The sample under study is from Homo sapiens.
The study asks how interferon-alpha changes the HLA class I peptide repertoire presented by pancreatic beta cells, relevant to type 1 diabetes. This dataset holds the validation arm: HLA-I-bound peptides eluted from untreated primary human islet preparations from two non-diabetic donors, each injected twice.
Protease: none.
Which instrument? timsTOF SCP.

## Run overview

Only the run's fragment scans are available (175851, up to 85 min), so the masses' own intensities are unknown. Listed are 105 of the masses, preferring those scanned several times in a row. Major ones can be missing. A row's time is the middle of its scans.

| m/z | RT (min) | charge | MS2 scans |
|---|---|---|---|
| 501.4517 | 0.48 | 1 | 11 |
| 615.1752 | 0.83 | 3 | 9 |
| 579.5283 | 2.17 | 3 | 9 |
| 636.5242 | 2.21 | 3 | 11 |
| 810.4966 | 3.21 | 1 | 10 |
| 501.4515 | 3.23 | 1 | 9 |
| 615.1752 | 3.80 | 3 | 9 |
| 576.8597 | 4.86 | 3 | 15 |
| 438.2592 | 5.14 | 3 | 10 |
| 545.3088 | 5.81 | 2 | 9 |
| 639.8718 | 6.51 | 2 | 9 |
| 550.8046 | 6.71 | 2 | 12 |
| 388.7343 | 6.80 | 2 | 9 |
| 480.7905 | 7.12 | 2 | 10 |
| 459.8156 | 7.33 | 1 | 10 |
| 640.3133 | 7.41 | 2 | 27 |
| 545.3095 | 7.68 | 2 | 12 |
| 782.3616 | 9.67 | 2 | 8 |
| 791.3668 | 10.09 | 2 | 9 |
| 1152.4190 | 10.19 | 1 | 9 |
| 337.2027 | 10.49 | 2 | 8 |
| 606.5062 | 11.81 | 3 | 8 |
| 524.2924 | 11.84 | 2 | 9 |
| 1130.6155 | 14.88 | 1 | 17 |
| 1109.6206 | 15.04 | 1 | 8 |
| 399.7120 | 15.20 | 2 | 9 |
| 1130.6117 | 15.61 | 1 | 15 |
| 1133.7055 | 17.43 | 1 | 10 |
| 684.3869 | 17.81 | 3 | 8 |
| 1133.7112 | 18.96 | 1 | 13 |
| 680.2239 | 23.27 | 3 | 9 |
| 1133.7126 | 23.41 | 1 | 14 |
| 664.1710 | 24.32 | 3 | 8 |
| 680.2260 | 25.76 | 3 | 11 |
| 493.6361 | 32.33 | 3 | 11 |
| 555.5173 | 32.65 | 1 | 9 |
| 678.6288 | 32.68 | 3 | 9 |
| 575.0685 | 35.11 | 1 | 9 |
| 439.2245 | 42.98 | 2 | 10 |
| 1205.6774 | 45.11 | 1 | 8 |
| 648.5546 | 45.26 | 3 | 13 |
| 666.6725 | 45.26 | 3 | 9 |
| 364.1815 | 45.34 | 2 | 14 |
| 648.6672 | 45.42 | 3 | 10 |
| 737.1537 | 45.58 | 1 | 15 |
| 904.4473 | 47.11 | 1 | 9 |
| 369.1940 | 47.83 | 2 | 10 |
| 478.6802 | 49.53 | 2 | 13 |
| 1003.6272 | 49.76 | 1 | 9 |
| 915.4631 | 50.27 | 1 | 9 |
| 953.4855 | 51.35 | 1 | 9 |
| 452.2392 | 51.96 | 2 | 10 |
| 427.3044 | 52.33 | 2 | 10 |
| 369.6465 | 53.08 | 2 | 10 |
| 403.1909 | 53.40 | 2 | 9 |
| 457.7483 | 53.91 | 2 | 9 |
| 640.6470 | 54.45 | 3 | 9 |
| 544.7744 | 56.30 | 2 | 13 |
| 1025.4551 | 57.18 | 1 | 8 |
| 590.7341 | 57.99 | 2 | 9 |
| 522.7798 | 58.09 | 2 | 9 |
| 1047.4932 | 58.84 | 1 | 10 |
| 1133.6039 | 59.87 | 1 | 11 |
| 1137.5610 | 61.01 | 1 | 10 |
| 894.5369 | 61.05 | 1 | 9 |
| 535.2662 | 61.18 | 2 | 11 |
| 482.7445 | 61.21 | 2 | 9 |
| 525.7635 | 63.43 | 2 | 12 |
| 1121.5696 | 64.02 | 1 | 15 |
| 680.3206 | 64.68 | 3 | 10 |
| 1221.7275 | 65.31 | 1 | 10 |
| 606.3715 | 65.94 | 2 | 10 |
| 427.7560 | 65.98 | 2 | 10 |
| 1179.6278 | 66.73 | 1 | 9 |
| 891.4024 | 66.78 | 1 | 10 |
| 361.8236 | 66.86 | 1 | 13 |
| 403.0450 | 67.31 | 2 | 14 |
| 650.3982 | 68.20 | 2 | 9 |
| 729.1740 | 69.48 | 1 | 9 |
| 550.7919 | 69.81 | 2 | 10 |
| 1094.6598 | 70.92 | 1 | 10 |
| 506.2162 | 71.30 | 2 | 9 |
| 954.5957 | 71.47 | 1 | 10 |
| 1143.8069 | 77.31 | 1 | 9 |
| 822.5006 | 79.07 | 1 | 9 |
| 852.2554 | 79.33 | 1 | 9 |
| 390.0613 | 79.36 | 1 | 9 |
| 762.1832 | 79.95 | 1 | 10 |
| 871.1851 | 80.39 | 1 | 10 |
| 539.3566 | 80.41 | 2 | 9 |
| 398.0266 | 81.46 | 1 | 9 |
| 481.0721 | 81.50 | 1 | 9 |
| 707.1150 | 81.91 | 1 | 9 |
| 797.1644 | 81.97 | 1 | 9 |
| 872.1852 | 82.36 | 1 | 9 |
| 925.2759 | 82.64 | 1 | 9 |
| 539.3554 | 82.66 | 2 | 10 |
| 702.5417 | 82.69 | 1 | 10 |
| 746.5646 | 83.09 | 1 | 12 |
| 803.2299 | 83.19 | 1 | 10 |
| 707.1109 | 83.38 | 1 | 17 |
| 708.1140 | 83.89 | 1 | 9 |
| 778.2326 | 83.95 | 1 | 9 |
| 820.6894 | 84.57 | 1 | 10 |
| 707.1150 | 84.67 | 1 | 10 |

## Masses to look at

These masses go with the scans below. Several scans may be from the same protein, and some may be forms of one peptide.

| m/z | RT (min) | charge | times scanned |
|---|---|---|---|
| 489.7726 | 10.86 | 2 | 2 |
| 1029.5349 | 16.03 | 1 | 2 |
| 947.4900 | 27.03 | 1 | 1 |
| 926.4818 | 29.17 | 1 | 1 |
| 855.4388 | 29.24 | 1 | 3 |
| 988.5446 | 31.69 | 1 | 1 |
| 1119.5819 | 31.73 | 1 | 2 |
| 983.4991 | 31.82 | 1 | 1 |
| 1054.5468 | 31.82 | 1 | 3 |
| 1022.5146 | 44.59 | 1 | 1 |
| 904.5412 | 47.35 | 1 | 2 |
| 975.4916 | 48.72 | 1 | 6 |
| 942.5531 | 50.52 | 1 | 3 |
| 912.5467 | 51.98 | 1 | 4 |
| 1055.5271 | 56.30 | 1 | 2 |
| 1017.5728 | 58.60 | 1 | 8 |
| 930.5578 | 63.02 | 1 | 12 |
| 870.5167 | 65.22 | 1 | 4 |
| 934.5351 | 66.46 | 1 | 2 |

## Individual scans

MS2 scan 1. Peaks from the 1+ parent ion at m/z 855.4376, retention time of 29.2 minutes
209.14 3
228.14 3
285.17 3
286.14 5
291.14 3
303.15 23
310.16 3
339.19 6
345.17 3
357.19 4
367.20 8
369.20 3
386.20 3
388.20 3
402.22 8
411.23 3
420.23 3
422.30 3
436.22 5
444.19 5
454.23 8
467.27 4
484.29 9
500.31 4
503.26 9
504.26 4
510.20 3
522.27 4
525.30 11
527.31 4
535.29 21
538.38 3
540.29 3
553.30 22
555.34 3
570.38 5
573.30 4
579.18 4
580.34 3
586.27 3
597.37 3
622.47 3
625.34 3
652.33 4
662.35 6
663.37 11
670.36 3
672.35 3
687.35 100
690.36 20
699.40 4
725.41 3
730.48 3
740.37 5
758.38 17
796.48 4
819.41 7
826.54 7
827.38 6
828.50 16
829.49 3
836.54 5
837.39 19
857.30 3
Possible peptides: {"PAPSTVHF": "95%"}
Annotated peaks:
209.14 3 none
228.14 3 none
285.17 3 none
286.14 5 PST internal
291.14 3 none
303.15 23 y2
310.16 3 none
339.19 6 none
345.17 3 none
357.19 4 none
367.20 8 none
369.20 3 none
386.20 3 none
388.20 3 none
402.22 8 y3
411.23 3 none
420.23 3 none
422.30 3 none
436.22 5 b5-H2O
444.19 5 none
454.23 8 b5
467.27 4 none
484.29 9 none
500.31 4 none
503.26 9 y4
504.26 4 y4 iso1
510.20 3 none
522.27 4 PSTVH internal
525.30 11 a6
527.31 4 none
535.29 21 b6-H2O
538.38 3 none
540.29 3 none
553.30 22 b6
555.34 3 none
570.38 5 none
573.30 4 none
579.18 4 none
580.34 3 none
586.27 3 none
597.37 3 none
622.47 3 none
625.34 3 none
652.33 4 none
662.35 6 none
663.37 11 none
670.36 3 none
672.35 3 b7-H2O
687.35 100 y6
690.36 20 b7
699.40 4 none
725.41 3 none
730.48 3 none
740.37 5 y7-H2O
758.38 17 y7
796.48 4 none
819.41 7 none
826.54 7 none
827.38 6 none
828.50 16 none
829.49 3 none
836.54 5 none
837.39 19 none
857.30 3 none

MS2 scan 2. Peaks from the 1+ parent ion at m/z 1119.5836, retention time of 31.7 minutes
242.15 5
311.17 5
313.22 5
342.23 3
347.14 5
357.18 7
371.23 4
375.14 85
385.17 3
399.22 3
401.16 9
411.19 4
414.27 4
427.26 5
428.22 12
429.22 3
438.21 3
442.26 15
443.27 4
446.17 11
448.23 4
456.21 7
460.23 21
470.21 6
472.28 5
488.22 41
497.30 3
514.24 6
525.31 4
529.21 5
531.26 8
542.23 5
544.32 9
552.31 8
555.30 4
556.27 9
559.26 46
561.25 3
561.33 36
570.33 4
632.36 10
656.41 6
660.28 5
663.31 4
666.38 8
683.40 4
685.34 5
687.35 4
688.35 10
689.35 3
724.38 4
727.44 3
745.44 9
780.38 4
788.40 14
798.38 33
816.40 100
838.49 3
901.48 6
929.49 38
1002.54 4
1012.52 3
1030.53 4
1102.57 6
Possible peptides: {"MDQLAKELTA": "99%"}
Annotated peaks:
242.15 5 QL internal
311.17 5 none
313.22 5 none
342.23 3 none
347.14 5 a3
357.18 7 DQL internal
371.23 4 KEL internal
375.14 85 b3
385.17 3 none
399.22 3 none
401.16 9 none
411.19 4 none
414.27 4 none
427.26 5 none
428.22 12 DQLA internal
429.22 3 none
438.21 3 none
442.26 15 LAKE internal
443.27 4 none
446.17 11 none
448.23 4 none
456.21 7 none
460.23 21 a4
470.21 6 none
472.28 5 KELT internal
488.22 41 b4
497.30 3 none
514.24 6 none
525.31 4 none
529.21 5 none
531.26 8 a5
542.23 5 b5-NH3
544.32 9 none
552.31 8 none
555.30 4 none
556.27 9 none
559.26 46 b5
561.25 3 none
561.33 36 y5
570.33 4 none
632.36 10 y6
656.41 6 none
660.28 5 none
663.31 4 none
666.38 8 none
683.40 4 none
685.34 5 none
687.35 4 b6
688.35 10 none
689.35 3 none
724.38 4 none
727.44 3 y7-H2O
745.44 9 y7
780.38 4 none
788.40 14 a7
798.38 33 b7-H2O
816.40 100 b7
838.49 3 none
901.48 6 a8
929.49 38 b8
1002.54 4 a9
1012.52 3 b9-H2O
1030.53 4 b9
1102.57 6 none

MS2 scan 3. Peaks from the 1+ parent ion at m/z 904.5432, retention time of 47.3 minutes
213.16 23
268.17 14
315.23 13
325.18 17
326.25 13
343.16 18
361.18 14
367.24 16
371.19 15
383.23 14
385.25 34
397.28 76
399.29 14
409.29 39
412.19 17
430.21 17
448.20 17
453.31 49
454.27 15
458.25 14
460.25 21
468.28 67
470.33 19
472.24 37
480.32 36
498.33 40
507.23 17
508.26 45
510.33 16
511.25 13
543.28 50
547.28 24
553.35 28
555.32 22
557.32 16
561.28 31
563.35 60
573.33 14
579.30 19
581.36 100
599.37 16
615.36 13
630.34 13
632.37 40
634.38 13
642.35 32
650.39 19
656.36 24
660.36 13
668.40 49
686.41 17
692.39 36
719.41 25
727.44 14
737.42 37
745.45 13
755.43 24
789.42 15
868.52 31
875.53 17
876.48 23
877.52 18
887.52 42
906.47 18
Possible peptides: {"VLIATTSSL": "99%"}
Annotated peaks:
213.16 23 b2
268.17 14 none
315.23 13 none
325.18 17 none
326.25 13 b3
343.16 18 none
361.18 14 none
367.24 16 none
371.19 15 none
383.23 14 none
385.25 34 none
397.28 76 b4
399.29 14 none
409.29 39 none
412.19 17 none
430.21 17 none
448.20 17 none
453.31 49 none
454.27 15 none
458.25 14 none
460.25 21 none
468.28 67 none
470.33 19 none
472.24 37 none
480.32 36 b5-H2O
498.33 40 b5
507.23 17 none
508.26 45 y5
510.33 16 none
511.25 13 none
543.28 50 none
547.28 24 none
553.35 28 none
555.32 22 none
557.32 16 none
561.28 31 y6-H2O
563.35 60 none
573.33 14 none
579.30 19 y6
581.36 100 b6-H2O
599.37 16 b6
615.36 13 none
630.34 13 none
632.37 40 none
634.38 13 none
642.35 32 none
650.39 19 none
656.36 24 none
660.36 13 none
668.40 49 b7-H2O
686.41 17 b7
692.39 36 y7
719.41 25 none
727.44 14 none
737.42 37 none
745.45 13 none
755.43 24 b8-H2O
789.42 15 none
868.52 31 none
875.53 17 none
876.48 23 none
877.52 18 none
887.52 42 parent-NH3
906.47 18 none

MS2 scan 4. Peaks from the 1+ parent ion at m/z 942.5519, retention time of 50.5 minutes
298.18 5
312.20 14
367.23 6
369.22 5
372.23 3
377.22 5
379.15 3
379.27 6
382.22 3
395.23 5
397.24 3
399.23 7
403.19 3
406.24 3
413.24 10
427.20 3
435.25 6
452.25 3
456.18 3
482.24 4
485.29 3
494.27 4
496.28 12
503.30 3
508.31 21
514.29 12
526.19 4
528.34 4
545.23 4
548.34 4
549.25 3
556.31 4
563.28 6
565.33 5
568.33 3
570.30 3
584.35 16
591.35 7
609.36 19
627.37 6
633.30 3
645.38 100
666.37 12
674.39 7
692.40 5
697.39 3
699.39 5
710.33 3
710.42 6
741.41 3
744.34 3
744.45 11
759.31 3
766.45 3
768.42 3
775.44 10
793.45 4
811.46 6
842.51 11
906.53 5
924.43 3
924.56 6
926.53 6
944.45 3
Possible peptides: {"TPVPITTTL": "99%"}
Annotated peaks:
298.18 5 b3
312.20 14 PIT internal
367.23 6 a4
369.22 5 none
372.23 3 none
377.22 5 b4-H2O
379.15 3 none
379.27 6 none
382.22 3 none
395.23 5 b4
397.24 3 none
399.23 7 none
403.19 3 none
406.24 3 none
413.24 10 PITT internal
427.20 3 none
435.25 6 y4
452.25 3 none
456.18 3 none
482.24 4 none
485.29 3 none
494.27 4 none
496.28 12 none
503.30 3 none
508.31 21 b5
514.29 12 PITTT internal
526.19 4 none
528.34 4 none
545.23 4 none
548.34 4 y5
549.25 3 none
556.31 4 none
563.28 6 none
565.33 5 none
568.33 3 none
570.30 3 none
584.35 16 none
591.35 7 b6-H2O
609.36 19 b6
627.37 6 y6-H2O
633.30 3 none
645.38 100 y6
666.37 12 none
674.39 7 none
692.40 5 b7-H2O
697.39 3 none
699.39 5 none
710.33 3 none
710.42 6 b7
741.41 3 none
744.34 3 none
744.45 11 y7
759.31 3 none
766.45 3 none
768.42 3 none
775.44 10 none
793.45 4 b8-H2O
811.46 6 b8
842.51 11 none
906.53 5 none
924.43 3 none
924.56 6 parent-H2O
926.53 6 none
944.45 3 none

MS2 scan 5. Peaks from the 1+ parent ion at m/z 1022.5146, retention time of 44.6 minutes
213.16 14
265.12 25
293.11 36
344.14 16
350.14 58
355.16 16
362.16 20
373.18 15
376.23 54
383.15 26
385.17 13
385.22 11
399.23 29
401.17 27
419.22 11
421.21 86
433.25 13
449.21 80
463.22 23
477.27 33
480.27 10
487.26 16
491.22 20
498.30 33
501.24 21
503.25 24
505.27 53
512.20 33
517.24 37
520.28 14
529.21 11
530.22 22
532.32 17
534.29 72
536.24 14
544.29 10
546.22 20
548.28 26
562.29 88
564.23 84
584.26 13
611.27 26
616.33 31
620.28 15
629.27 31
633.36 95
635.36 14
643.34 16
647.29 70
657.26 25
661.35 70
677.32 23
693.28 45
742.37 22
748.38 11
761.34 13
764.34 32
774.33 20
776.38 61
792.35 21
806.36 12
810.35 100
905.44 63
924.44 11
Possible peptides: {"VLYEGVDEV": "99%"}
Annotated peaks:
213.16 14 b2
265.12 25 none
293.11 36 none
344.14 16 y3-H2O
350.14 58 YEG internal
355.16 16 none
362.16 20 y3
373.18 15 none
376.23 54 b3
383.15 26 none
385.17 13 none
385.22 11 none
399.23 29 none
401.17 27 EGVD internal
419.22 11 none
421.21 86 none
433.25 13 none
449.21 80 YEGV internal
463.22 23 LYEG internal
477.27 33 a4
480.27 10 none
487.26 16 b4-H2O
491.22 20 none
498.30 33 none
501.24 21 none
503.25 24 none
505.27 53 b4
512.20 33 none
517.24 37 none
520.28 14 none
529.21 11 none
530.22 22 none
532.32 17 none
534.29 72 a5
536.24 14 none
544.29 10 b5-H2O
546.22 20 none
548.28 26 none
562.29 88 b5
564.23 84 none
584.26 13 none
611.27 26 none
616.33 31 none
620.28 15 none
629.27 31 y6-H2O
633.36 95 a6
635.36 14 none
643.34 16 b6-H2O
647.29 70 y6
657.26 25 none
661.35 70 b6
677.32 23 none
693.28 45 none
742.37 22 none
748.38 11 a7
761.34 13 none
764.34 32 none
774.33 20 none
776.38 61 b7
792.35 21 y7-H2O
806.36 12 none
810.35 100 y7
905.44 63 b8
924.44 11 none

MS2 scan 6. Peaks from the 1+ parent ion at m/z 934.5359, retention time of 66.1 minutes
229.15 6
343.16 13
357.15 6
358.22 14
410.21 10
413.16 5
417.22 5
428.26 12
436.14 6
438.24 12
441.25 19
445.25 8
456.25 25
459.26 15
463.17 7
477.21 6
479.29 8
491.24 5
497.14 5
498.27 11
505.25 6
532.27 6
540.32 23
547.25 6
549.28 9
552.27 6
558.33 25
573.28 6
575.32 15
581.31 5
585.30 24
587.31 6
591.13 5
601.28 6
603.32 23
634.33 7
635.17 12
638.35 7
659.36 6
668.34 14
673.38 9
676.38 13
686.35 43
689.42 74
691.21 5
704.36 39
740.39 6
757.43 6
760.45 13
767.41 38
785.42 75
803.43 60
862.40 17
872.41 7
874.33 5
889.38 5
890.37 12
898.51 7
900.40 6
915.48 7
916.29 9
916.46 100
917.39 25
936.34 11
Possible peptides: {"SSAPIFTVI": "99%"}
Annotated peaks:
229.15 6 none
343.16 13 b4
357.15 6 none
358.22 14 PIF internal
410.21 10 none
413.16 5 none
417.22 5 none
428.26 12 a5
436.14 6 none
438.24 12 b5-H2O
441.25 19 none
445.25 8 none
456.25 25 b5
459.26 15 PIFT internal
463.17 7 none
477.21 6 none
479.29 8 y4
491.24 5 none
497.14 5 none
498.27 11 none
505.25 6 none
532.27 6 none
540.32 23 none
547.25 6 none
549.28 9 none
552.27 6 none
558.33 25 PIFTV internal
573.28 6 none
575.32 15 a6
581.31 5 none
585.30 24 b6-H2O
587.31 6 none
591.13 5 none
601.28 6 none
603.32 23 b6
634.33 7 none
635.17 12 none
638.35 7 none
659.36 6 none
668.34 14 none
673.38 9 none
676.38 13 none
686.35 43 b7-H2O
689.42 74 y6
691.21 5 none
704.36 39 b7
740.39 6 none
757.43 6 none
760.45 13 y7
767.41 38 none
785.42 75 b8-H2O
803.43 60 b8
862.40 17 none
872.41 7 none
874.33 5 none
889.38 5 none
890.37 12 none
898.51 7 none
900.40 6 none
915.48 7 none
916.29 9 none
916.46 100 none
917.39 25 none
936.34 11 none

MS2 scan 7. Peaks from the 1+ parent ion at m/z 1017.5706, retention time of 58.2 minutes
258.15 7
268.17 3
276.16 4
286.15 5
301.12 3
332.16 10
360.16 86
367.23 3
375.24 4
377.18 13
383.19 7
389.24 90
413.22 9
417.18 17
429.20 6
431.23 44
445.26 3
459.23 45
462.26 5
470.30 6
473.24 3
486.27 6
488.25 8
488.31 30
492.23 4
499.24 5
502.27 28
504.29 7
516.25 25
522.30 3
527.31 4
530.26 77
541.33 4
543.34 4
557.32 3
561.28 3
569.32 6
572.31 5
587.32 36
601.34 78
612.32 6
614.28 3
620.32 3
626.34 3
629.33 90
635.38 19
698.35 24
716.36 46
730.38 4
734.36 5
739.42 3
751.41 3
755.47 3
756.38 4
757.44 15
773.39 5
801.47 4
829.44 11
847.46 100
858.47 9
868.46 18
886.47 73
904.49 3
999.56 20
Possible peptides: {"GLPDFVKEL": "99%"}
Annotated peaks:
258.15 7 KE internal
268.17 3 b3
276.16 4 none
286.15 5 none
301.12 3 none
332.16 10 none
360.16 86 PDF internal
367.23 3 none
375.24 4 FVK internal
377.18 13 none
383.19 7 b4
389.24 90 y3
413.22 9 none
417.18 17 none
429.20 6 none
431.23 44 none
445.26 3 none
459.23 45 PDFV internal
462.26 5 none
470.30 6 y4-H2O
473.24 3 LPDF internal
486.27 6 none
488.25 8 none
488.31 30 y4
492.23 4 none
499.24 5 none
502.27 28 a5
504.29 7 FVKE internal
516.25 25 none
522.30 3 none
527.31 4 none
530.26 77 b5
541.33 4 none
543.34 4 none
557.32 3 none
561.28 3 none
569.32 6 none
572.31 5 none
587.32 36 PDFVK internal
601.34 78 a6
612.32 6 none
614.28 3 none
620.32 3 none
626.34 3 none
629.33 90 b6
635.38 19 y5
698.35 24 none
716.36 46 PDFVKE internal
730.38 4 none
734.36 5 none
739.42 3 b7-H2O
751.41 3 none
755.47 3 none
756.38 4 none
757.44 15 b7
773.39 5 none
801.47 4 none
829.44 11 y7-H2O
847.46 100 y7
858.47 9 a8
868.46 18 b8-H2O
886.47 73 b8
904.49 3 none
999.56 20 parent-H2O

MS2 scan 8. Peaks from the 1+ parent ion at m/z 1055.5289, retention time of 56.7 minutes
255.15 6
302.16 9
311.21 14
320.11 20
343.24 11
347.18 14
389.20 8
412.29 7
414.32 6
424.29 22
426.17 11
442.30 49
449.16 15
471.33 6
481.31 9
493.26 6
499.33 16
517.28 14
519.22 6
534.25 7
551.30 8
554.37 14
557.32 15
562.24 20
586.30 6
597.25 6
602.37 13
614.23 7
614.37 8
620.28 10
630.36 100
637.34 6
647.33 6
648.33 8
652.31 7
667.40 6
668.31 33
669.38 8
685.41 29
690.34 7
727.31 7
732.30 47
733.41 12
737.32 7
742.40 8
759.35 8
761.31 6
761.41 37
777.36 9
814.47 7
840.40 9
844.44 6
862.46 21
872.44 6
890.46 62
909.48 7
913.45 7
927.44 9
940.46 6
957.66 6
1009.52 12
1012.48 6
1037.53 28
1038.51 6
Possible peptides: {"KSIIGMMEF": "99%"}
Annotated peaks:
255.15 6 none
302.16 9 IGM internal
311.21 14 none
320.11 20 GMM internal
343.24 11 none
347.18 14 none
389.20 8 none
412.29 7 none
414.32 6 a4
424.29 22 b4-H2O
426.17 11 y3
442.30 49 b4
449.16 15 GMME internal
471.33 6 a5
481.31 9 b5-H2O
493.26 6 none
499.33 16 b5
517.28 14 none
519.22 6 none
534.25 7 none
551.30 8 none
554.37 14 none
557.32 15 none
562.24 20 none
586.30 6 none
597.25 6 none
602.37 13 a6
614.23 7 y5
614.37 8 none
620.28 10 none
630.36 100 b6
637.34 6 none
647.33 6 none
648.33 8 none
652.31 7 none
667.40 6 none
668.31 33 none
669.38 8 none
685.41 29 none
690.34 7 none
727.31 7 y6
732.30 47 none
733.41 12 a7
737.32 7 none
742.40 8 none
759.35 8 none
761.31 6 none
761.41 37 b7
777.36 9 none
814.47 7 none
840.40 9 y7
844.44 6 none
862.46 21 a8
872.44 6 b8-H2O
890.46 62 b8
909.48 7 none
913.45 7 none
927.44 9 y8
940.46 6 none
957.66 6 none
1009.52 12 none
1012.48 6 none
1037.53 28 parent-H2O
1038.51 6 parent-NH3

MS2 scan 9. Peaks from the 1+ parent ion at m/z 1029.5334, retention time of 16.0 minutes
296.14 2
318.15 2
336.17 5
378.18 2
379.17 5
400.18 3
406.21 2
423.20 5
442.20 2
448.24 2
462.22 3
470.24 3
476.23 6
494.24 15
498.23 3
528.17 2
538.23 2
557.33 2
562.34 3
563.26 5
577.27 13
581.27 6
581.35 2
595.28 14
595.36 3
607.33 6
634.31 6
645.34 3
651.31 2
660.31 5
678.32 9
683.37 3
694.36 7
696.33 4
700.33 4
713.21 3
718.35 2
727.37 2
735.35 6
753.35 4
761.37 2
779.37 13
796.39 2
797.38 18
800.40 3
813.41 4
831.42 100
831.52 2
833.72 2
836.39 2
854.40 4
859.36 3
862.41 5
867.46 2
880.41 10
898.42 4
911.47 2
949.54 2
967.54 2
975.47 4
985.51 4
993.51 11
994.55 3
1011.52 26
Possible peptides: {"TPHSATTTTL": "99%"}
Annotated peaks:
296.14 2 none
318.15 2 none
336.17 5 b3
378.18 2 none
379.17 5 none
400.18 3 none
406.21 2 none
423.20 5 b4
442.20 2 none
448.24 2 none
462.22 3 none
470.24 3 none
476.23 6 b5-H2O
494.24 15 b5
498.23 3 none
528.17 2 none
538.23 2 none
557.33 2 none
562.34 3 none
563.26 5 none
577.27 13 b6-H2O
581.27 6 none
581.35 2 none
595.28 14 b6
595.36 3 none
607.33 6 y6
634.31 6 none
645.34 3 none
651.31 2 none
660.31 5 none
678.32 9 b7-H2O
683.37 3 none
694.36 7 y7
696.33 4 b7
700.33 4 none
713.21 3 none
718.35 2 none
727.37 2 none
735.35 6 none
753.35 4 none
761.37 2 none
779.37 13 b8-H2O
796.39 2 none
797.38 18 b8
800.40 3 none
813.41 4 y8-H2O
831.42 100 y8
831.52 2 none
833.72 2 none
836.39 2 none
854.40 4 none
859.36 3 none
862.41 5 none
867.46 2 none
880.41 10 b9-H2O
898.42 4 b9
911.47 2 none
949.54 2 none
967.54 2 none
975.47 4 none
985.51 4 none
993.51 11 none
994.55 3 none
1011.52 26 parent-H2O

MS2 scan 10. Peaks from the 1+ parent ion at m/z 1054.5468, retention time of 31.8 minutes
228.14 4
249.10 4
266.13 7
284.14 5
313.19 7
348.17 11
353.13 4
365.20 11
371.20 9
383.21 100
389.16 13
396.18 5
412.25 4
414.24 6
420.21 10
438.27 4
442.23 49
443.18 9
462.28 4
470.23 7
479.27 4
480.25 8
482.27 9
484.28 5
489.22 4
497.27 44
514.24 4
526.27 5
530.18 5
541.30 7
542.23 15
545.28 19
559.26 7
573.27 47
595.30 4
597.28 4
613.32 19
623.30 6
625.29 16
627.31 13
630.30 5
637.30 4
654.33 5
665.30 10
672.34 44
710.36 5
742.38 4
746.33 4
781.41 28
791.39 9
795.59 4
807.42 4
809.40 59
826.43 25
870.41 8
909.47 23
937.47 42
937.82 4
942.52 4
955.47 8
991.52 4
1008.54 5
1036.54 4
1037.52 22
Possible peptides: {"ALQEMVHQV": "99%"}
Annotated peaks:
228.14 4 y2-H2O
249.10 4 none
266.13 7 HQ internal
284.14 5 none
313.19 7 b3
348.17 11 none
353.13 4 none
365.20 11 y3-H2O
371.20 9 LQE internal
383.21 100 y3
389.16 13 QEM internal
396.18 5 none
412.25 4 none
414.24 6 a4
420.21 10 none
438.27 4 none
442.23 49 b4
443.18 9 none
462.28 4 none
470.23 7 none
479.27 4 none
480.25 8 none
482.27 9 y4
484.28 5 none
489.22 4 none
497.27 44 none
514.24 4 none
526.27 5 none
530.18 5 none
541.30 7 none
542.23 15 none
545.28 19 a5
559.26 7 none
573.27 47 b5
595.30 4 none
597.28 4 none
613.32 19 y5
623.30 6 none
625.29 16 none
627.31 13 none
630.30 5 none
637.30 4 none
654.33 5 b6-H2O
665.30 10 none
672.34 44 b6
710.36 5 none
742.38 4 y6
746.33 4 none
781.41 28 a7
791.39 9 b7-H2O
795.59 4 none
807.42 4 none
809.40 59 b7
826.43 25 none
870.41 8 y7
909.47 23 a8
937.47 42 b8
937.82 4 none
942.52 4 none
955.47 8 none
991.52 4 none
1008.54 5 none
1036.54 4 parent-H2O
1037.52 22 parent-NH3

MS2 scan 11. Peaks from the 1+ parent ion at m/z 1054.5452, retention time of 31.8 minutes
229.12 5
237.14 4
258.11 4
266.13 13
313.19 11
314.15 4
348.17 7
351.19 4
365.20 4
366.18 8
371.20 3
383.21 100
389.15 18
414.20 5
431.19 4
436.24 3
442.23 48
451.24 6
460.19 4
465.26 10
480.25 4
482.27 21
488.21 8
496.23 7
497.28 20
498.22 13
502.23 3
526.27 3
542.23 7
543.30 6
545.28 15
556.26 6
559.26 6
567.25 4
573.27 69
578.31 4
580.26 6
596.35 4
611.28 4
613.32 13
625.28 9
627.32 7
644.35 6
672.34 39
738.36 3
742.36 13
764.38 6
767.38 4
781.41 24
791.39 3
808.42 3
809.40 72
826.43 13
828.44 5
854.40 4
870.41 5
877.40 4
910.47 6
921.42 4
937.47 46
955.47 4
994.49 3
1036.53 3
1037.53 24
The same precursor as scan 10 and at about the same time. Recurring here: scan 10's b5, b6, b7, b8, y3, y4, y5 and y7.
Possible peptides: {"ALQEMVHQV": "99%"}
Annotated peaks:
229.12 5 none
237.14 4 VH internal
258.11 4 QE internal
266.13 13 HQ internal
313.19 11 b3
314.15 4 none
348.17 7 none
351.19 4 none
365.20 4 y3-H2O
366.18 8 none
371.20 3 LQE internal
383.21 100 y3
389.15 18 QEM internal
414.20 5 none
431.19 4 none
436.24 3 none
442.23 48 b4
451.24 6 none
460.19 4 none
465.26 10 y4-NH3
480.25 4 none
482.27 21 y4
488.21 8 QEMV internal
496.23 7 MVHQ internal
497.28 20 none
498.22 13 none
502.23 3 LQEM internal
526.27 3 none
542.23 7 none
543.30 6 none
545.28 15 a5
556.26 6 none
559.26 6 none
567.25 4 none
573.27 69 b5
578.31 4 none
580.26 6 none
596.35 4 none
611.28 4 none
613.32 13 y5
625.28 9 none
627.32 7 none
644.35 6 a6
672.34 39 b6
738.36 3 none
742.36 13 y6
764.38 6 none
767.38 4 none
781.41 24 a7
791.39 3 b7-H2O
808.42 3 none
809.40 72 b7
826.43 13 none
828.44 5 none
854.40 4 none
870.41 5 y7
877.40 4 none
910.47 6 none
921.42 4 none
937.47 46 b8
955.47 4 none
994.49 3 none
1036.53 3 parent-H2O
1037.53 24 parent-NH3

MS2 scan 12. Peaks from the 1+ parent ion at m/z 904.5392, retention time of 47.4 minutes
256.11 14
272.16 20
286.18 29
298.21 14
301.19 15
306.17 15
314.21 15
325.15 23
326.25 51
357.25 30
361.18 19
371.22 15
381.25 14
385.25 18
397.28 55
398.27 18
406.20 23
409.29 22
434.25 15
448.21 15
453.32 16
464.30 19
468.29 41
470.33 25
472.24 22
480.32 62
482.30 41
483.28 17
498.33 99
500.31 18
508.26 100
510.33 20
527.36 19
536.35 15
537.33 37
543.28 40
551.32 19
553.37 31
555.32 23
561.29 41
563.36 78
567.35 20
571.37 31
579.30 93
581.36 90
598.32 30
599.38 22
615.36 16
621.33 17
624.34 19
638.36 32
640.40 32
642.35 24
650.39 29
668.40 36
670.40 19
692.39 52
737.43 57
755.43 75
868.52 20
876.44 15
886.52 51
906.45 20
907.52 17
Same precursor as scan 3 and at about the same time. Shared peaks include that scan's b3, b4, b5, b6, y5, y6 and y7.
Possible peptides: {"VLIATTSSL": "99%"}
Annotated peaks:
256.11 14 none
272.16 20 none
286.18 29 IAT internal
298.21 14 LIA internal
301.19 15 none
306.17 15 y3
314.21 15 none
325.15 23 none
326.25 51 b3
357.25 30 none
361.18 19 none
371.22 15 none
381.25 14 none
385.25 18 none
397.28 55 b4
398.27 18 none
406.20 23 none
409.29 22 none
434.25 15 none
448.21 15 none
453.32 16 none
464.30 19 none
468.29 41 none
470.33 25 a5
472.24 22 none
480.32 62 b5-H2O
482.30 41 none
483.28 17 none
498.33 99 b5
500.31 18 none
508.26 100 y5
510.33 20 none
527.36 19 none
536.35 15 none
537.33 37 none
543.28 40 none
551.32 19 none
553.37 31 none
555.32 23 none
561.29 41 y6-H2O
563.36 78 none
567.35 20 none
571.37 31 none
579.30 93 y6
581.36 90 b6-H2O
598.32 30 none
599.38 22 b6
615.36 16 none
621.33 17 none
624.34 19 none
638.36 32 none
640.40 32 none
642.35 24 none
650.39 29 none
668.40 36 b7-H2O
670.40 19 none
692.39 52 y7
737.43 57 none
755.43 75 b8-H2O
868.52 20 none
876.44 15 none
886.52 51 parent-H2O
906.45 20 none
907.52 17 none

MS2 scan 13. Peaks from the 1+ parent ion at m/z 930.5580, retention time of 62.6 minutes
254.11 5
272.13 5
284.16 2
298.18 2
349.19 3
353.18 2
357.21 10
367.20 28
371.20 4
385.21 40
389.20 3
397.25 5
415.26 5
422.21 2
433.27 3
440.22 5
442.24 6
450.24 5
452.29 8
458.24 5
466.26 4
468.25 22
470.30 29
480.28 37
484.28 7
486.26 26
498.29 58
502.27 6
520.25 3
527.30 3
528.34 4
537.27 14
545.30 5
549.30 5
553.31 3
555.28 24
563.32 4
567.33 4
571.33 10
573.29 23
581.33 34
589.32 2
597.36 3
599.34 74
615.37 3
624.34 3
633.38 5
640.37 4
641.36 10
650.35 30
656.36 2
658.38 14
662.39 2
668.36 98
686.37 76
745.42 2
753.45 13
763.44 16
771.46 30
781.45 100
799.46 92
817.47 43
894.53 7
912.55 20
Possible peptides: {"IPSSITSIL": "99%"}
Annotated peaks:
254.11 5 PSS-H2O internal
272.13 5 PSS internal
284.16 2 none
298.18 2 b3
349.19 3 none
353.18 2 none
357.21 10 a4
367.20 28 b4-H2O
371.20 4 none
385.21 40 b4
389.20 3 SSIT internal
397.25 5 none
415.26 5 y4-H2O
422.21 2 none
433.27 3 y4
440.22 5 none
442.24 6 none
450.24 5 none
452.29 8 none
458.24 5 none
466.26 4 none
468.25 22 none
470.30 29 a5
480.28 37 b5-H2O
484.28 7 none
486.26 26 PSSIT internal
498.29 58 b5
502.27 6 none
520.25 3 none
527.30 3 none
528.34 4 y5-H2O
537.27 14 none
545.30 5 none
549.30 5 none
553.31 3 none
555.28 24 none
563.32 4 none
567.33 4 none
571.33 10 none
573.29 23 PSSITS internal
581.33 34 b6-H2O
589.32 2 none
597.36 3 none
599.34 74 b6
615.37 3 y6-H2O
624.34 3 none
633.38 5 y6
640.37 4 none
641.36 10 none
650.35 30 none
656.36 2 none
658.38 14 a7
662.39 2 none
668.36 98 b7-H2O
686.37 76 b7
745.42 2 none
753.45 13 none
763.44 16 none
771.46 30 a8
781.45 100 b8-H2O
799.46 92 b8
817.47 43 y8
894.53 7 none
912.55 20 parent-H2O

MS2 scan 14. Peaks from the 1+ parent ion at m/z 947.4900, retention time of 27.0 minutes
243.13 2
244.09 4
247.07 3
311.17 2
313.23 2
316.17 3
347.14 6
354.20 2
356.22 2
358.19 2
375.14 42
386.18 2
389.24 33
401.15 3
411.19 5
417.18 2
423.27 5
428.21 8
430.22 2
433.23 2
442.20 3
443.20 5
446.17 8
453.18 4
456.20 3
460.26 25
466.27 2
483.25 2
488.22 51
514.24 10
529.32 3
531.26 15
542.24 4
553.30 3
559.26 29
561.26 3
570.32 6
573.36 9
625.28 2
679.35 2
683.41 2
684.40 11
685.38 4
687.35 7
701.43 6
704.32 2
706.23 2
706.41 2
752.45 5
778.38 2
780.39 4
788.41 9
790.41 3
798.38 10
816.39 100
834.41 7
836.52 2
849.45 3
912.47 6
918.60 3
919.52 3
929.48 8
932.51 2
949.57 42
Relative to scan 2, the neutral mass is about 172.09 Da lighter. The peaks in common include scan 2's b3, b4, b5, b6 and b7. Moved by the same mass: scan 2's y5 to 389.24 (y3 here), y7 to 573.36 (y5 here).
Possible peptides: {"MDQLAKEL": "99%"}
Annotated peaks:
243.13 2 y2-H2O
244.09 4 DQ internal
247.07 3 b2
311.17 2 none
313.23 2 LAK internal
316.17 3 none
347.14 6 a3
354.20 2 none
356.22 2 none
358.19 2 none
375.14 42 b3
386.18 2 none
389.24 33 y3
401.15 3 none
411.19 5 none
417.18 2 none
423.27 5 none
428.21 8 DQLA internal
430.22 2 none
433.23 2 none
442.20 3 none
443.20 5 none
446.17 8 none
453.18 4 none
456.20 3 none
460.26 25 none
466.27 2 none
483.25 2 none
488.22 51 b4
514.24 10 none
529.32 3 none
531.26 15 a5
542.24 4 none
553.30 3 none
559.26 29 b5
561.26 3 none
570.32 6 none
573.36 9 y5
625.28 2 none
679.35 2 none
683.41 2 y6-H2O
684.40 11 y6-NH3
685.38 4 none
687.35 7 b6
701.43 6 none
704.32 2 none
706.23 2 none
706.41 2 none
752.45 5 none
778.38 2 none
780.39 4 none
788.41 9 a7
790.41 3 none
798.38 10 b7-H2O
816.39 100 b7
834.41 7 none
836.52 2 none
849.45 3 none
912.47 6 none
918.60 3 none
919.52 3 none
929.48 8 parent-H2O
932.51 2 none
949.57 42 none

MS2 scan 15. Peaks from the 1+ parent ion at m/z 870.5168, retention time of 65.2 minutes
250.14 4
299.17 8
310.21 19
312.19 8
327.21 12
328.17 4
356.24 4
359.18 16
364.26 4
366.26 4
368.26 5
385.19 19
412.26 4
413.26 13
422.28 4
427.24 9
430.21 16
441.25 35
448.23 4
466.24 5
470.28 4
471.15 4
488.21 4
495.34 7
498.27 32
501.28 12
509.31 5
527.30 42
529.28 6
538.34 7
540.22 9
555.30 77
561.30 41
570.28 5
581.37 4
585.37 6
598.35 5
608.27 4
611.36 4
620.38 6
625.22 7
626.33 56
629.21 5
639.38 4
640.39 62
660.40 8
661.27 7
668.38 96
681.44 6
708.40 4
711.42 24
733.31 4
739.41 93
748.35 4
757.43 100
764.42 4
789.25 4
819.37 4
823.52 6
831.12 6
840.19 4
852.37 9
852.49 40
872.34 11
Possible peptides: {"IPVMGGLAL": "99%"}
Annotated peaks:
250.14 4 none
299.17 8 GGLA internal
310.21 19 b3
312.19 8 none
327.21 12 none
328.17 4 PVM internal
356.24 4 none
359.18 16 MGGL internal
364.26 4 none
366.26 4 none
368.26 5 none
385.19 19 PVMG internal
412.26 4 none
413.26 13 a4
422.28 4 none
427.24 9 none
430.21 16 none
441.25 35 b4
448.23 4 none
466.24 5 none
470.28 4 a5
471.15 4 none
488.21 4 none
495.34 7 none
498.27 32 b5
501.28 12 none
509.31 5 none
527.30 42 a6
529.28 6 none
538.34 7 none
540.22 9 none
555.30 77 b6
561.30 41 y6
570.28 5 none
581.37 4 none
585.37 6 none
598.35 5 none
608.27 4 none
611.36 4 none
620.38 6 none
625.22 7 none
626.33 56 none
629.21 5 none
639.38 4 none
640.39 62 a7
660.40 8 none
661.27 7 none
668.38 96 b7
681.44 6 none
708.40 4 none
711.42 24 a8
733.31 4 none
739.41 93 b8
748.35 4 none
757.43 100 y8
764.42 4 none
789.25 4 none
819.37 4 none
823.52 6 none
831.12 6 none
840.19 4 none
852.37 9 none
852.49 40 parent-H2O
872.34 11 none

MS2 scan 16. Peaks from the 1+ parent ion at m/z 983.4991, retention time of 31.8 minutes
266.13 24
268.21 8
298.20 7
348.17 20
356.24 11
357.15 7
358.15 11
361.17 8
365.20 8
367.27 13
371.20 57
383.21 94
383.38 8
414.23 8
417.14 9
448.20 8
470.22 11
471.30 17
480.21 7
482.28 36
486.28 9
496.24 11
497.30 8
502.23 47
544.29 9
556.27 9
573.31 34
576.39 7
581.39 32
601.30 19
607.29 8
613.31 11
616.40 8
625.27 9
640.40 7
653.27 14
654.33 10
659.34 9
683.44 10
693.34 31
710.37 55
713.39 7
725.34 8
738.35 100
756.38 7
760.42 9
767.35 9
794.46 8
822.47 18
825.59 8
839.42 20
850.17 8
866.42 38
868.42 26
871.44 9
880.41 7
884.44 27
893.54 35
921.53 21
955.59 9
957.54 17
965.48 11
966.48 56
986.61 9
Relative to scan 11, this peptide measures about 71.05 Da lighter. The peaks in common include that scan's y3, y4 and y5. Moved by the same mass: scan 11's b4 to 371.20 (b3 here), b5 to 502.23 (b4 here), b6 to 601.30 (b5 here), b7 to 738.35 (b6 here), b8 to 866.42 (b7 here).
Possible peptides: {"LQEMVHQV": "99%"}
Annotated peaks:
266.13 24 none
268.21 8 none
298.20 7 none
348.17 20 none
356.24 11 none
357.15 7 none
358.15 11 none
361.17 8 none
365.20 8 none
367.27 13 none
371.20 57 b3
383.21 94 y3
383.38 8 none
414.23 8 none
417.14 9 none
448.20 8 none
470.22 11 none
471.30 17 none
480.21 7 none
482.28 36 y4
486.28 9 none
496.24 11 MVHQ internal
497.30 8 none
502.23 47 b4
544.29 9 none
556.27 9 none
573.31 34 a5
576.39 7 none
581.39 32 none
601.30 19 b5
607.29 8 none
613.31 11 y5
616.40 8 none
625.27 9 none
640.40 7 none
653.27 14 none
654.33 10 none
659.34 9 none
683.44 10 none
693.34 31 none
710.37 55 a6
713.39 7 none
725.34 8 y6-NH3
738.35 100 b6
756.38 7 none
760.42 9 none
767.35 9 none
794.46 8 none
822.47 18 none
825.59 8 none
839.42 20 none
850.17 8 none
866.42 38 b7
868.42 26 none
871.44 9 none
880.41 7 none
884.44 27 none
893.54 35 none
921.53 21 none
955.59 9 none
957.54 17 none
965.48 11 parent-H2O
966.48 56 parent-NH3
986.61 9 none

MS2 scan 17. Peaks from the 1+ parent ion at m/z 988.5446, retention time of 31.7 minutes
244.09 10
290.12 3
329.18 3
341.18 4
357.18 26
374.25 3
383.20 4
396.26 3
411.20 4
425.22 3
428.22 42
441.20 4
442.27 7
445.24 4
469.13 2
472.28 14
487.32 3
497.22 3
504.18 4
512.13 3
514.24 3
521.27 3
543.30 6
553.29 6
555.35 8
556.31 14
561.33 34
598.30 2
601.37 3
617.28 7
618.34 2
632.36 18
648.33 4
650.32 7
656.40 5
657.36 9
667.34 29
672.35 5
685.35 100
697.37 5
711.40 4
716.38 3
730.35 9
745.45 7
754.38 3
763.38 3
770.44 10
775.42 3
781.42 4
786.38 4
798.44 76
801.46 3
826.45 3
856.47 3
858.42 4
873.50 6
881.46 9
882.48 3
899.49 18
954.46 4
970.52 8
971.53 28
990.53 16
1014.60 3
Relative to scan 2, the neutral mass is about 131.04 Da lighter. The peaks in common include scan 2's y5, y6 and y7. Shifted by that mass: scan 2's b3 to 244.09 (b2 here), b4 to 357.18 (b3 here), b5 to 428.22 (b4 here), b6 to 556.31 (b5 here), b7 to 685.35 (b6 here).
Possible peptides: {"DQLAKELTA": "99%"}
Annotated peaks:
244.09 10 b2
290.12 3 none
329.18 3 a3
341.18 4 none
357.18 26 b3
374.25 3 none
383.20 4 none
396.26 3 none
411.20 4 b4-NH3
425.22 3 none
428.22 42 b4
441.20 4 none
442.27 7 LAKE internal
445.24 4 none
469.13 2 none
472.28 14 KELT internal
487.32 3 none
497.22 3 none
504.18 4 none
512.13 3 none
514.24 3 none
521.27 3 none
543.30 6 y5-H2O
553.29 6 none
555.35 8 none
556.31 14 b5
561.33 34 y5
598.30 2 none
601.37 3 none
617.28 7 none
618.34 2 none
632.36 18 y6
648.33 4 none
650.32 7 none
656.40 5 none
657.36 9 a6
667.34 29 b6-H2O
672.35 5 none
685.35 100 b6
697.37 5 none
711.40 4 none
716.38 3 none
730.35 9 none
745.45 7 y7
754.38 3 none
763.38 3 none
770.44 10 a7
775.42 3 none
781.42 4 b7-NH3
786.38 4 none
798.44 76 b7
801.46 3 none
826.45 3 none
856.47 3 y8-NH3
858.42 4 none
873.50 6 y8
881.46 9 b8-H2O
882.48 3 b8-NH3
899.49 18 b8
954.46 4 none
970.52 8 parent-H2O
971.53 28 parent-NH3
990.53 16 none
1014.60 3 none

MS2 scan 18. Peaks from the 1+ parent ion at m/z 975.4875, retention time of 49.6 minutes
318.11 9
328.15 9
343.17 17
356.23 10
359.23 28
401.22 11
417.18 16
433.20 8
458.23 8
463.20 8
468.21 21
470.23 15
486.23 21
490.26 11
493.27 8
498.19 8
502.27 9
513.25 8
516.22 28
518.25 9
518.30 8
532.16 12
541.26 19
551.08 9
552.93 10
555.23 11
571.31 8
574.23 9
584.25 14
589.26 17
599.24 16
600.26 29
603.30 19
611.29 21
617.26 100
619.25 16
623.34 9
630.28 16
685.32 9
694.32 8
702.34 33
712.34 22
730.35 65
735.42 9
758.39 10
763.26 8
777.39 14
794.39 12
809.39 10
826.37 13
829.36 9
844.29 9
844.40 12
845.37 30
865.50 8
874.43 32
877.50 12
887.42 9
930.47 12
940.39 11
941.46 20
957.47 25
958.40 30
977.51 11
Possible peptides: {"TPTEGMINL": "98%"}
Annotated peaks:
318.11 9 none
328.15 9 PTE internal
343.17 17 none
356.23 10 none
359.23 28 y3
401.22 11 none
417.18 16 none
433.20 8 none
458.23 8 a5
463.20 8 none
468.21 21 b5-H2O
470.23 15 none
486.23 21 b5
490.26 11 y4
493.27 8 none
498.19 8 none
502.27 9 none
513.25 8 none
516.22 28 PTEGM internal
518.25 9 none
518.30 8 none
532.16 12 none
541.26 19 none
551.08 9 none
552.93 10 none
555.23 11 none
571.31 8 none
574.23 9 none
584.25 14 none
589.26 17 a6
599.24 16 b6-H2O
600.26 29 none
603.30 19 none
611.29 21 none
617.26 100 b6
619.25 16 none
623.34 9 none
630.28 16 none
685.32 9 none
694.32 8 none
702.34 33 a7
712.34 22 b7-H2O
730.35 65 b7
735.42 9 none
758.39 10 none
763.26 8 none
777.39 14 y7
794.39 12 none
809.39 10 none
826.37 13 b8-H2O
829.36 9 none
844.29 9 none
844.40 12 b8
845.37 30 none
865.50 8 none
874.43 32 y8
877.50 12 none
887.42 9 none
930.47 12 none
940.39 11 none
941.46 20 none
957.47 25 parent-H2O
958.40 30 none
977.51 11 none

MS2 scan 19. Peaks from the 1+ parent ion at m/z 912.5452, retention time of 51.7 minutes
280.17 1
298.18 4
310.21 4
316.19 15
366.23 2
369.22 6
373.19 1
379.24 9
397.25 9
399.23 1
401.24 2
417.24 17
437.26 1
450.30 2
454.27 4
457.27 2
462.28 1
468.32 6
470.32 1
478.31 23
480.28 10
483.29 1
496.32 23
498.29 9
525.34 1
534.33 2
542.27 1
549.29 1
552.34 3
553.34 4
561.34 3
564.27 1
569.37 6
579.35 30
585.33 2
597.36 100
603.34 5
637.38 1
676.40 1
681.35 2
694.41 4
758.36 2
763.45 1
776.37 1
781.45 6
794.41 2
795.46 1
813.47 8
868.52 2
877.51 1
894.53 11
Possible peptides: {"VPISVTPSL": "99%"}
Annotated peaks:
280.17 1 none
298.18 4 y3-H2O
310.21 4 b3
316.19 15 y3
366.23 2 none
369.22 6 none
373.19 1 none
379.24 9 b4-H2O
397.25 9 b4
399.23 1 y4-H2O
401.24 2 ISVT internal
417.24 17 y4
437.26 1 none
450.30 2 none
454.27 4 none
457.27 2 none
462.28 1 none
468.32 6 a5
470.32 1 none
478.31 23 b5-H2O
480.28 10 none
483.29 1 none
496.32 23 b5
498.29 9 y5-H2O
525.34 1 none
534.33 2 none
542.27 1 none
549.29 1 none
552.34 3 none
553.34 4 none
561.34 3 none
564.27 1 none
569.37 6 a6
579.35 30 b6-H2O
585.33 2 y6-H2O
597.36 100 b6
603.34 5 y6
637.38 1 none
676.40 1 b7-H2O
681.35 2 none
694.41 4 b7
758.36 2 none
763.45 1 b8-H2O
776.37 1 none
781.45 6 b8
794.41 2 none
795.46 1 y8-H2O
813.47 8 y8
868.52 2 none
877.51 1 none
894.53 11 parent-H2O

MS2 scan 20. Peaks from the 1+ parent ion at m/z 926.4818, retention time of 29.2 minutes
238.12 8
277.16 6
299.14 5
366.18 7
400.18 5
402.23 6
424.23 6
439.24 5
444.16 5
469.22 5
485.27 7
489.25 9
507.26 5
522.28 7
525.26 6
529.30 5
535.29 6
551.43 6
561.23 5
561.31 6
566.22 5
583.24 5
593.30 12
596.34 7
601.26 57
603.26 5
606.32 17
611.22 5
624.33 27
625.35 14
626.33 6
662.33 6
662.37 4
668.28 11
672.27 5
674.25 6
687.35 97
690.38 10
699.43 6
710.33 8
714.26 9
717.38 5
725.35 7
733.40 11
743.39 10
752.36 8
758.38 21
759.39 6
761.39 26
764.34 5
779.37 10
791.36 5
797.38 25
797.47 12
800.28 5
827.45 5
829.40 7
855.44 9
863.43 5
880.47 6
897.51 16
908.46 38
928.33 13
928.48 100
Against scan 1, the neutral mass is about 71.04 Da heavier. Recurring here: that scan's y6 and y7. Shifted by that mass: scan 1's b5 to 525.26 (b6 here), b6 to 624.33 (b7 here), b7 to 761.39 (b8 here).
Possible peptides: {"APAPSTVHF": "99%"}
Annotated peaks:
238.12 8 none
277.16 6 none
299.14 5 none
366.18 7 none
400.18 5 none
402.23 6 none
424.23 6 b5
439.24 5 none
444.16 5 none
469.22 5 none
485.27 7 none
489.25 9 none
507.26 5 b6-H2O
522.28 7 none
525.26 6 b6
529.30 5 none
535.29 6 none
551.43 6 none
561.23 5 none
561.31 6 none
566.22 5 none
583.24 5 none
593.30 12 none
596.34 7 a7
601.26 57 none
603.26 5 none
606.32 17 b7-H2O
611.22 5 none
624.33 27 b7
625.35 14 b7 iso1
626.33 6 none
662.33 6 none
662.37 4 none
668.28 11 none
672.27 5 none
674.25 6 none
687.35 97 y6
690.38 10 none
699.43 6 none
710.33 8 none
714.26 9 none
717.38 5 none
725.35 7 none
733.40 11 a8
743.39 10 b8-H2O
752.36 8 none
758.38 21 y7
759.39 6 y7 iso1
761.39 26 b8
764.34 5 none
779.37 10 none
791.36 5 none
797.38 25 none
797.47 12 none
800.28 5 none
827.45 5 none
829.40 7 none
855.44 9 y8
863.43 5 none
880.47 6 none
897.51 16 none
908.46 38 parent-H2O
928.33 13 none
928.48 100 none

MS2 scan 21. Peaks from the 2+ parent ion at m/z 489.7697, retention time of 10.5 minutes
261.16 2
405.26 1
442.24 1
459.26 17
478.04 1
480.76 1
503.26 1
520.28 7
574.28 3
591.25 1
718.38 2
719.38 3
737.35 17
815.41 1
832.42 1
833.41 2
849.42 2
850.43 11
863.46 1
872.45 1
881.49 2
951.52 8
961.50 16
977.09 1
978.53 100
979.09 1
Possible peptides: {"KIYDPTNK": "99%"}
Annotated peaks:
261.16 2 y2
405.26 1 none
442.24 1 none
459.26 17 y4
478.04 1 none
480.76 1 parent-H2O++
503.26 1 b4-NH3
520.28 7 b4
574.28 3 y5
591.25 1 none
718.38 2 b6
719.38 3 none
737.35 17 y6
815.41 1 none
832.42 1 b7
833.41 2 y7-NH3
849.42 2 none
850.43 11 y7
863.46 1 none
872.45 1 none
881.49 2 none
951.52 8 none
961.50 16 none
977.09 1 none
978.53 100 parent
979.09 1 none

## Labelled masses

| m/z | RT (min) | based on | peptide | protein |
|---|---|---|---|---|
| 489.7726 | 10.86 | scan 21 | KIYDPTNK | MGAM2 |
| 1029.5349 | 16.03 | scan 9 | TPHSATTTTL | MGAM2 |
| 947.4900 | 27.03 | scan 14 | MDQLAKEL | CHGA |
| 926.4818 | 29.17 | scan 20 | APAPSTVHF | KLF10 |
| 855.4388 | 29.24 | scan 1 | PAPSTVHF | KLF10 |
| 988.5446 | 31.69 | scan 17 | DQLAKELTA | CHGA |
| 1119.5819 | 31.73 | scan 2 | MDQLAKELTA | CHGA |
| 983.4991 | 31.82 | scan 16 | LQEMVHQV | NEDD9 |
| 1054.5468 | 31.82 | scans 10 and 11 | ALQEMVHQV | NEDD9 |
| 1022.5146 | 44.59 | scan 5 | VLYEGVDEV | MGAM2 |
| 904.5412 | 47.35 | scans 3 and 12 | VLIATTSSL | MGAM2 |
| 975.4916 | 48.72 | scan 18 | TPTEGMINL | MGAM2 |
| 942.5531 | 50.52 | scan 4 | TPVPITTTL | MGAM2 |
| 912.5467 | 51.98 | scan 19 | VPISVTPSL | MGAM2 |
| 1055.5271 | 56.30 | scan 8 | KSIIGMMEF | MGAM2 (or a close relative) |
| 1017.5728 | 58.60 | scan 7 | GLPDFVKEL | MGAM2 |
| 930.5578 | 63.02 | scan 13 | IPSSITSIL | MGAM2 |
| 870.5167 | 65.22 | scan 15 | IPVMGGLAL | SLC35E2B |
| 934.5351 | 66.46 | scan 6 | SSAPIFTVI | SLC35E2B (or a close relative) |

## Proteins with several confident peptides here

- Scans 1 and 20: 2 peptides of Krueppel-like factor 10 (KLF10, Q13118). These scans cover residues 111-119 of its 480 residues.
- Scans 2, 14 and 17: 3 peptides of Chromogranin-A (CHGA, P10645). These scans cover residues 345-354 of its 457 residues.
- Scans 3, 4, 5, 7, 8, 9, 12, 13, 18, 19 and 21: 10 peptides of Probable maltase-glucoamylase 2 (MGAM2, Q2M2H8). These scans cover residues 246-254, 387-395, 718-726, 1009-1016, 1490-1498, 2016-2024, 2098-2106, 2118-2126, 2307-2315 and 2389-2398 of its 2515 residues. 1 of the peptides could also come from a close relative.
- Scans 6 and 15: 2 peptides of Solute carrier family 35 member E2B (SLC35E2B, P0CK96). These scans cover residues 177-185 and 204-212 of its 405 residues. 1 of the peptides could also come from a close relative.
- Scans 10, 11 and 16: 2 peptides of Enhancer of filamentation 1 (NEDD9, Q14511). These scans cover residues 806-814 of its 834 residues.